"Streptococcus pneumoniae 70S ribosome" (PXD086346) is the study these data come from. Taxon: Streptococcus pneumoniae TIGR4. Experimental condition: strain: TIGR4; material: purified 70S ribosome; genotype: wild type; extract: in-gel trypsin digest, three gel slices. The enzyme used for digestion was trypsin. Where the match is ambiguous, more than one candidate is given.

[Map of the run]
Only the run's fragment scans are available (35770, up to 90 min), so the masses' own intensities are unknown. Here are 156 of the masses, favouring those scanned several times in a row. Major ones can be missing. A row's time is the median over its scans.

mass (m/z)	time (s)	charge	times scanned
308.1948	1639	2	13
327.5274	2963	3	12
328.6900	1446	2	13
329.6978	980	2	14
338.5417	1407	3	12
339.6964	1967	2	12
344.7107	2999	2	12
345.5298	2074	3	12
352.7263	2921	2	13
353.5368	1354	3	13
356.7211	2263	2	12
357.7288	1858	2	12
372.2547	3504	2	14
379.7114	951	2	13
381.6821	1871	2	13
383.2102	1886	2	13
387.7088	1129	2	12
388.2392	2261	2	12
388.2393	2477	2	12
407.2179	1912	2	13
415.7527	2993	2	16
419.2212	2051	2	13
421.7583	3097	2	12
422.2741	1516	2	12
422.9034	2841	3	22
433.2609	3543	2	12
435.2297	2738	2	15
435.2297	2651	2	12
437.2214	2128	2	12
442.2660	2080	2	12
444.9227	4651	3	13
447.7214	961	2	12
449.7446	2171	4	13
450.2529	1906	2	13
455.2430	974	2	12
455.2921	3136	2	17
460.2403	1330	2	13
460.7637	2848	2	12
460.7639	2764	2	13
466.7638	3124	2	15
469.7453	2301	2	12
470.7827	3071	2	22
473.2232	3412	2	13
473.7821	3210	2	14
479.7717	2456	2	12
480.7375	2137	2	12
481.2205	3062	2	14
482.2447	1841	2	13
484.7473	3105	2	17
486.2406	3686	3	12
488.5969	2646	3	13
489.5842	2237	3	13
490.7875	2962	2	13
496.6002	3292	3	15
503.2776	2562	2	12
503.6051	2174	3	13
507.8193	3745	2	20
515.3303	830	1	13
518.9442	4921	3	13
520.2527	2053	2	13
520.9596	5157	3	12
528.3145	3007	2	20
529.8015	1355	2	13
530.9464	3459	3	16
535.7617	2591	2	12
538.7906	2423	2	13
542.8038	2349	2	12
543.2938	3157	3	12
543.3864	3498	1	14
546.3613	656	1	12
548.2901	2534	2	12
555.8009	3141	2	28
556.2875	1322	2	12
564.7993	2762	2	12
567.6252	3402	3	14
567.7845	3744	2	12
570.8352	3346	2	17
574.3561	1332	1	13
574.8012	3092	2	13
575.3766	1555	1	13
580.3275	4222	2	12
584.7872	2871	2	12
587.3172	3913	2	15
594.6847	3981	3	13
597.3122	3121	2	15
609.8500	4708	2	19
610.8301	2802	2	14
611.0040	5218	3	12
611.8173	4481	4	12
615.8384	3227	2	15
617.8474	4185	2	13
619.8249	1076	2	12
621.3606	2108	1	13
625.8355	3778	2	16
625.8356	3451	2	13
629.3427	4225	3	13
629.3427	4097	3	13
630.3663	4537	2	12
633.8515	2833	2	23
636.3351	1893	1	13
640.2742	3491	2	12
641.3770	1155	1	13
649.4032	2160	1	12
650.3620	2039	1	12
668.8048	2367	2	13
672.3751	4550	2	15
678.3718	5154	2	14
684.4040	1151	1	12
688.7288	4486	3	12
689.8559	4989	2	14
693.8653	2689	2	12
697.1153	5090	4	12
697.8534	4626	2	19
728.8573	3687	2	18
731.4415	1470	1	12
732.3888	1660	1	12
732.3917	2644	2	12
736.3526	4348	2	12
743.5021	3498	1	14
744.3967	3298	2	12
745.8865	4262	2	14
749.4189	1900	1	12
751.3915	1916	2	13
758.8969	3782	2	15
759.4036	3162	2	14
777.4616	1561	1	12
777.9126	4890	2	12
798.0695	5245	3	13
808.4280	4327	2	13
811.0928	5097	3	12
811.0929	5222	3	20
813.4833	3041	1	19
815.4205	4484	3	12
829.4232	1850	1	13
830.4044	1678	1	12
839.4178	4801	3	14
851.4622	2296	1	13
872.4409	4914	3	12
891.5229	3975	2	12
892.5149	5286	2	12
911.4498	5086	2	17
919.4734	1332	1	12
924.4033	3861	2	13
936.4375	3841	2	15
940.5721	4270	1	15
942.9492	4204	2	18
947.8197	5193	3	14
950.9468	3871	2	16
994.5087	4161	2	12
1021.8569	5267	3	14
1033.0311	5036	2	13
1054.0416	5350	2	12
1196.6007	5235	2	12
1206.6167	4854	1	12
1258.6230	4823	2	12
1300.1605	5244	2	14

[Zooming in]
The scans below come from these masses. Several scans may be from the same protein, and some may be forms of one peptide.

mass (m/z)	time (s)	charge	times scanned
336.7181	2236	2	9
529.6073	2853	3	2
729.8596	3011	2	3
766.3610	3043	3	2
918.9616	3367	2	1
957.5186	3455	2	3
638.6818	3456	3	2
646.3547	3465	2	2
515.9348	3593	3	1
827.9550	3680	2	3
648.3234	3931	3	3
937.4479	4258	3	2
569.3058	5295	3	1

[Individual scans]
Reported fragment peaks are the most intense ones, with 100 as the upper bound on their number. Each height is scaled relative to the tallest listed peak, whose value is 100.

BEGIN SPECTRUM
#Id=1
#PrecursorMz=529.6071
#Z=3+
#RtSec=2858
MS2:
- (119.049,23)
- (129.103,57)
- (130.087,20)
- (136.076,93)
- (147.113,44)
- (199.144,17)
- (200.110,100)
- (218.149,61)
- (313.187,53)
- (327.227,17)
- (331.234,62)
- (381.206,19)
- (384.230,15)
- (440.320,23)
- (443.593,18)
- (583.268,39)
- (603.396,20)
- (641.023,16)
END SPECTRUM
Marked peaks:
m/z 147.113: y1
m/z 218.149: y2
m/z 381.206: y3
m/z 583.268: y5
m/z 440.320: b4
m/z 603.396: b5
m/z 129.103: y1-H2O
m/z 130.087: y1-NH3
m/z 199.144: int(VV)
m/z 136.076: imm Y
Proposed peptide: KVVLYTDNASDYAK
How sure: probable, 90%
Other contenders: nothing close
From: Branched-chain amino acid ABC transporter, amino acid-binding protein (livJ, A0A0H2UPD6)

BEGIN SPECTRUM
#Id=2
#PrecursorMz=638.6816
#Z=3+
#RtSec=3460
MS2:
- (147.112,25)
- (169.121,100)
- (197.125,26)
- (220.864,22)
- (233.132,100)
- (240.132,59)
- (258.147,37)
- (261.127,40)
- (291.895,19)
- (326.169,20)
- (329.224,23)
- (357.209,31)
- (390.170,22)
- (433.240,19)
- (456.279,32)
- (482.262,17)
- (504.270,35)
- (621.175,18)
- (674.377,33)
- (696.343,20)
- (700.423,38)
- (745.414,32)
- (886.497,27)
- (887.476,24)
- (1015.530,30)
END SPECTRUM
Marked peaks:
m/z 147.112: y1
m/z 433.240: y4
m/z 504.270: y5
m/z 674.377: y7
m/z 745.414: y8
m/z 258.147: b3
m/z 357.209: b4
m/z 456.279: b5
m/z 240.132: b3-H2O
Proposed peptide: VSAVVGPATSGATAAAVANATK
How sure: probable, 90%
Other contenders: nothing close
From: Branched-chain amino acid ABC transporter, amino acid-binding protein (livJ, A0A0H2UPD6)

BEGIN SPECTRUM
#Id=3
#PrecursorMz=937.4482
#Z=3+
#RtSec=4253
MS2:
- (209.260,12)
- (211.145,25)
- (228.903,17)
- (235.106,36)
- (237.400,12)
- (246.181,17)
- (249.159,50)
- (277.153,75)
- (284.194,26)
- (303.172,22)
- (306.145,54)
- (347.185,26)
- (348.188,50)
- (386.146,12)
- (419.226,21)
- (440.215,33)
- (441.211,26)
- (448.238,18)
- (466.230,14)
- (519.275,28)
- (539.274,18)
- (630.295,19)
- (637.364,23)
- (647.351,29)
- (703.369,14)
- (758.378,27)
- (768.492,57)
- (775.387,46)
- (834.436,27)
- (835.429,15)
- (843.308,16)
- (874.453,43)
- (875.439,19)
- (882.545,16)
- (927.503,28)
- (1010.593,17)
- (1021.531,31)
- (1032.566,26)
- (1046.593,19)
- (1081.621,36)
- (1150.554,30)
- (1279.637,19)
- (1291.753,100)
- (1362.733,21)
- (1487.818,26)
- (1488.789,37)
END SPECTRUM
Marked peaks:
m/z 448.238: y4
m/z 519.275: y5
m/z 775.387: y7
m/z 874.453: y8
m/z 1021.531: y9
m/z 1150.554: y10
m/z 1279.637: y11
m/z 927.503: b9
m/z 758.378: y7-NH3
Proposed peptide: GM(+15.99)GIDKPIVGGDGFNGEEFVQQATAEK
How sure: probable, 90%
Other contenders: nothing close
From: Branched-chain amino acid ABC transporter, amino acid-binding protein (livJ, A0A0H2UPD6)

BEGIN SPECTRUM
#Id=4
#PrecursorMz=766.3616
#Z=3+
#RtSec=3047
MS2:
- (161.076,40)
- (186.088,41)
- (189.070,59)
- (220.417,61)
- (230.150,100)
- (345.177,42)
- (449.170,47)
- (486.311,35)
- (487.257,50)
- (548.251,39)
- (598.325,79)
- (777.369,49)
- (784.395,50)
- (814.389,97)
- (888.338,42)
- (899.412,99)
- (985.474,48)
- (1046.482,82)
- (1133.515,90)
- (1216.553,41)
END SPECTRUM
Marked peaks:
m/z 598.325: y5
m/z 784.395: y7
m/z 899.412: y8
m/z 1046.482: y9
m/z 1133.515: y10
m/z 230.150: b2
m/z 345.177: b3
m/z 777.369: b7
m/z 1216.553: y11-H2O
m/z 186.088: int(GQ)
Proposed peptide: TKDFEGVTGQTSFDADHNTVK
How sure: probable, 90%
Other contenders: nothing close
From: Branched-chain amino acid ABC transporter, amino acid-binding protein (livJ, A0A0H2UPD6)

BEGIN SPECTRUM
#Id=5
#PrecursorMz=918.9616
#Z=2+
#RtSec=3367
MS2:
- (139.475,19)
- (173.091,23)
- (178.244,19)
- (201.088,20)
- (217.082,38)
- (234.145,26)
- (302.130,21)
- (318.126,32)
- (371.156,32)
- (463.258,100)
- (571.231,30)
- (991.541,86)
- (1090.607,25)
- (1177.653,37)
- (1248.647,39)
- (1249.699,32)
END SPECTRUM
Marked peaks:
m/z 234.145: y2
m/z 463.258: y4
m/z 991.541: y9
m/z 1090.607: y10
m/z 1177.653: y11
m/z 217.082: b2
m/z 318.126: b3
m/z 371.156: b4-H2O
m/z 571.231: b6-H2O
m/z 173.091: int(TA)
m/z 201.088: int(AE)
Proposed peptide: SETAEAASVTTNLVTQSK
How sure: probable, 90%
Other contenders: nothing close
From: Branched-chain amino acid ABC transporter, amino acid-binding protein (livJ, A0A0H2UPD6)

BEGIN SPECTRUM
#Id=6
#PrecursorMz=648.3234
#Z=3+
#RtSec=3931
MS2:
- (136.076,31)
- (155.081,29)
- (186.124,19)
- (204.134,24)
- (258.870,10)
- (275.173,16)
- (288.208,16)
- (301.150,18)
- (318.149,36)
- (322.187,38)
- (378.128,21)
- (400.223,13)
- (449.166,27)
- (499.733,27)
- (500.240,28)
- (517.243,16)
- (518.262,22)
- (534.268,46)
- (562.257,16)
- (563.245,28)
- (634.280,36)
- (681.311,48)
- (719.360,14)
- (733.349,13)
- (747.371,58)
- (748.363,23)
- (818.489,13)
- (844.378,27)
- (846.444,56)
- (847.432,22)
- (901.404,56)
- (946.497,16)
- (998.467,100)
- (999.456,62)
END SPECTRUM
Marked peaks:
m/z 204.134: y2
m/z 275.173: y3
m/z 518.262: y5
m/z 681.311: y6
m/z 844.378: y7
m/z 901.404: y8
m/z 998.467: y9
m/z 499.733: y9(2+)
m/z 748.363: y14(2+)
m/z 186.124: b2
m/z 301.150: b3
m/z 563.245: b5
m/z 634.280: b6
m/z 747.371: b7
m/z 846.444: b8
m/z 500.240: y5-H2O
m/z 155.081: int(PG)
m/z 378.128: int(DFD)
m/z 449.166: int(DFDA)
m/z 136.076: imm Y
Proposed peptide: GKDFDAIVVPGYYNEAGK
How sure: confident, 99%
Other contenders: nothing close
From: Branched-chain amino acid ABC transporter, amino acid-binding protein (livJ, A0A0H2UPD6)

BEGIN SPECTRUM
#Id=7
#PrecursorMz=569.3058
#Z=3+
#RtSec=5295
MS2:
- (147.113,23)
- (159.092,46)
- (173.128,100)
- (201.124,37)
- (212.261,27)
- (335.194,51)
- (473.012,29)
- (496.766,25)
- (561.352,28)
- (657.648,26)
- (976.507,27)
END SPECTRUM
Marked peaks:
m/z 147.113: y1
m/z 335.194: y3
m/z 561.352: y5
m/z 976.507: y8
m/z 201.124: b2
m/z 159.092: y3-H2O(2+)
m/z 173.128: a2
Proposed peptide: TVISDTIDNWLISTK
How sure: probable, 90%
Other contenders: nothing close
From: DEAD-box ATP-dependent RNA helicase CshB (cshB, A0A0H2UPE7)

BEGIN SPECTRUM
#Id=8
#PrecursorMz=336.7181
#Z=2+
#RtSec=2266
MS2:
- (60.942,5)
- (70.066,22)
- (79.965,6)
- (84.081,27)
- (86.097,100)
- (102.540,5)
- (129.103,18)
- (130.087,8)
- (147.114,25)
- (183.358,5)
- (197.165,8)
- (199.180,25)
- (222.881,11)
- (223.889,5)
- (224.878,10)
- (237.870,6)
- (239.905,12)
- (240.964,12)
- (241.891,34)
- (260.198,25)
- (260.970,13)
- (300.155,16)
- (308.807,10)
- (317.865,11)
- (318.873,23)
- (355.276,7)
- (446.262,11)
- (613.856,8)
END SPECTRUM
Marked peaks: none
Proposed peptide: not identified

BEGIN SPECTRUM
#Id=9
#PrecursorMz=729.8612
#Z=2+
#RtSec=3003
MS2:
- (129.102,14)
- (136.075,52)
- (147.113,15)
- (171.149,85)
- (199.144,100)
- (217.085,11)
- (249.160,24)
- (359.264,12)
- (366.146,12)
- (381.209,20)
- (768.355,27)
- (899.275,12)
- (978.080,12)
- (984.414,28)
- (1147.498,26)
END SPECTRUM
Marked peaks:
m/z 147.113: y1
m/z 381.209: y3
m/z 768.355: y7
m/z 984.414: y9
m/z 1147.498: y10
m/z 199.144: b2
m/z 129.102: y1-H2O
m/z 171.149: a2
m/z 136.075: imm Y
Proposed peptide: VVLYTDNASDYAK
How sure: confident, 99%
Other contenders: nothing close
From: Branched-chain amino acid ABC transporter, amino acid-binding protein (livJ, A0A0H2UPD6)

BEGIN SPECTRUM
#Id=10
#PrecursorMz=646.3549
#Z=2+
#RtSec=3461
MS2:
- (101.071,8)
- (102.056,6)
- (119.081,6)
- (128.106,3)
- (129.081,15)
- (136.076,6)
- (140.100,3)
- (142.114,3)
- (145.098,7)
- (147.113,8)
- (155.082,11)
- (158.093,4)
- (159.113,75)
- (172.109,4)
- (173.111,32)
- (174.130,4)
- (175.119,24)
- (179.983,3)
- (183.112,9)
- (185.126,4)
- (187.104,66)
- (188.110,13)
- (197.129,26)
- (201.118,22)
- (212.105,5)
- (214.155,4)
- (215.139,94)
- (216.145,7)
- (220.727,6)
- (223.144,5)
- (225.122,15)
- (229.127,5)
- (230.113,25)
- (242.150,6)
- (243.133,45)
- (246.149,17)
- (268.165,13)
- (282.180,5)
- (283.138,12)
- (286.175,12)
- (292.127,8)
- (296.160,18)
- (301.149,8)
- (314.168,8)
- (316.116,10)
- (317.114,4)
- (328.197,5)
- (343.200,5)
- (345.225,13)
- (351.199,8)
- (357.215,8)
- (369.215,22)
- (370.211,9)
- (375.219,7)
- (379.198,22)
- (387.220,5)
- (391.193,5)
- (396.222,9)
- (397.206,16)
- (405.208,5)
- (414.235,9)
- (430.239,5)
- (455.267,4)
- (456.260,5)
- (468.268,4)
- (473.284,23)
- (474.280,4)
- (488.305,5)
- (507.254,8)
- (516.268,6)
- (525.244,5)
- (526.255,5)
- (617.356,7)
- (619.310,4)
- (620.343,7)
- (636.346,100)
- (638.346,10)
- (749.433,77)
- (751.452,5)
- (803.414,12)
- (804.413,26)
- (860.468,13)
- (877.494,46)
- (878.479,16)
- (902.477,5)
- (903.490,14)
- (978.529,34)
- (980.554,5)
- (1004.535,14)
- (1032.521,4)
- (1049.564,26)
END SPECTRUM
Marked peaks:
m/z 175.119: y1
m/z 345.225: y3
m/z 473.284: y4
m/z 636.346: y5
m/z 749.433: y6
m/z 375.219: y6(2+)
m/z 877.494: y7
m/z 978.529: y8
m/z 1049.564: y9
m/z 243.133: b2
m/z 314.168: b3
m/z 158.093: y1-NH3
m/z 229.127: y2-NH3
m/z 328.197: y3-NH3
m/z 456.260: y4-NH3
m/z 860.468: y7-NH3
m/z 225.122: b2-H2O
m/z 296.160: b3-H2O
m/z 397.206: b4-H2O
m/z 526.255: b5-NH3
m/z 638.346: b6-H2O
m/z 102.056: a1
m/z 215.139: a2
m/z 286.175: a3
m/z 212.105: int(TQ-H2O)
m/z 214.155: int(QI-CO)
m/z 230.113: int(TQ)
m/z 242.150: int(QI)
m/z 283.138: int(ATQ-H2O)
m/z 292.127: int(YQ)
m/z 301.149: int(ATQ)
m/z 343.200: int(TQI)
m/z 414.235: int(LATQ)
m/z 101.071: imm Q
m/z 136.076: imm Y
Proposed peptide: ELATQIYQVAR
How sure: confident, 99%
Other contenders: nothing close
From: DEAD-box ATP-dependent RNA helicase CshB (cshB, A0A0H2UPE7)

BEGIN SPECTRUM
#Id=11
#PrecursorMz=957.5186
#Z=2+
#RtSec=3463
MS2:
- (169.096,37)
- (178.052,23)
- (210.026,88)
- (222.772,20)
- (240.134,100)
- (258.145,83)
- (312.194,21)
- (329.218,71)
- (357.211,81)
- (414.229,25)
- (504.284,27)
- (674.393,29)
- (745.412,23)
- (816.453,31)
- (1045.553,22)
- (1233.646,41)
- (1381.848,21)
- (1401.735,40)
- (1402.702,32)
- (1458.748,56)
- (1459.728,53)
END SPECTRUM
Same neutral mass as scan 2, in a different charge state and at about the same time. The peaks in common include that scan's b3, b4 and y8.
Marked peaks:
m/z 504.284: y5
m/z 674.393: y7
m/z 745.412: y8
m/z 816.453: y9
m/z 1045.553: y12
m/z 1233.646: y14
m/z 1401.735: y16
m/z 1458.748: y17
m/z 258.145: b3
m/z 357.211: b4
m/z 169.096: b2-H2O
m/z 240.134: b3-H2O
m/z 329.218: a4
Proposed peptide: VSAVVGPATSGATAAAVANATK
How sure: probable, 90%
Other contenders: nothing close
From: Branched-chain amino acid ABC transporter, amino acid-binding protein (livJ, A0A0H2UPD6)

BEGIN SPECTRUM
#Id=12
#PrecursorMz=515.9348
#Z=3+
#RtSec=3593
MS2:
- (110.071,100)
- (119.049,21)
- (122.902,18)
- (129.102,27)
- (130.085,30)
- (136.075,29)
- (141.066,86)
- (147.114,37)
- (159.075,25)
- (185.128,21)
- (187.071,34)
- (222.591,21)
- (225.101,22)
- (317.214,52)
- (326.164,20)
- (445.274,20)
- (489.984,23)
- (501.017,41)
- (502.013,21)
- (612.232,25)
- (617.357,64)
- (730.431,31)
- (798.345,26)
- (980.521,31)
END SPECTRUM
Marked peaks:
m/z 147.114: y1
m/z 317.214: y3
m/z 445.274: y4
m/z 617.357: y6
m/z 730.431: y7
m/z 980.521: y9
m/z 187.071: b2
m/z 129.102: y1-H2O
m/z 130.085: y1-NH3
m/z 798.345: b7-H2O
m/z 159.075: a2
m/z 110.071: imm H
m/z 136.075: imm Y
Proposed peptide: ADELHSYLTAQGLK
How sure: probable, 90%
Other contenders: nothing close
From: DEAD-box ATP-dependent RNA helicase CshB (cshB, A0A0H2UPE7)

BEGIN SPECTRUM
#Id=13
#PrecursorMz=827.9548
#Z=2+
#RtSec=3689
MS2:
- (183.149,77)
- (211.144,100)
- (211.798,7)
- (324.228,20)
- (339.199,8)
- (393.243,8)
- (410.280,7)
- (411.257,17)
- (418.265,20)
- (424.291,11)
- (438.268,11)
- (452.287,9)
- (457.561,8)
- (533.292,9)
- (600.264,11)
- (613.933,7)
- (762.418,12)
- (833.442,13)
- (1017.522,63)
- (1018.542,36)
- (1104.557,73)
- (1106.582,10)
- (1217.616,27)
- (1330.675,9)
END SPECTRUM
Marked peaks:
m/z 418.265: y4
m/z 533.292: y5
m/z 833.442: y8
m/z 1017.522: y10
m/z 1104.557: y11
m/z 1217.616: y12
m/z 438.268: b5
m/z 324.228: int(PLI)
m/z 411.257: int(PLIS)
m/z 600.264: int(PSATQD)
Proposed peptide: AGVPLISPSATQDGLTK
How sure: probable, 90%
Other contenders: nothing close
From: Branched-chain amino acid ABC transporter, amino acid-binding protein (livJ, A0A0H2UPD6)

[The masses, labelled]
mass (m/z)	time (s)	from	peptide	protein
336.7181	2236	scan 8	unassigned	-
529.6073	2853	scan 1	KVVLYTDNASDYAK	livJ
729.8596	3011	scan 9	VVLYTDNASDYAK	livJ
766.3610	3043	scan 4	TKDFEGVTGQTSFDADHNTVK	livJ
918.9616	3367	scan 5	SETAEAASVTTNLVTQSK	livJ
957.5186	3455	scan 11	VSAVVGPATSGATAAAVANATK	livJ
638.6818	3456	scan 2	VSAVVGPATSGATAAAVANATK	livJ
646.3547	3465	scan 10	ELATQIYQVAR	cshB
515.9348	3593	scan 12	ADELHSYLTAQGLK	cshB
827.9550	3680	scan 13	AGVPLISPSATQDGLTK	livJ
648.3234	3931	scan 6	GKDFDAIVVPGYYNEAGK	livJ
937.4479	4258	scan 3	GM(+15.99)GIDKPIVGGDGFNGEEFVQQATAEK	livJ
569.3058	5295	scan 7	TVISDTIDNWLISTK	cshB

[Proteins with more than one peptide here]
- Scans 1, 2, 3, 4, 5, 6, 9, 11 and 13: 8 peptides of Branched-chain amino acid ABC transporter, amino acid-binding protein (livJ, A0A0H2UPD6). These scans cover residues 91-147, 178-191, 227-244, 251-277 and 346-366 of its 386 residues.
- Scans 7, 10 and 12: 3 peptides of DEAD-box ATP-dependent RNA helicase CshB (cshB, A0A0H2UPE7). These scans cover residues 80-90, 211-225 and 255-268 of its 447 residues.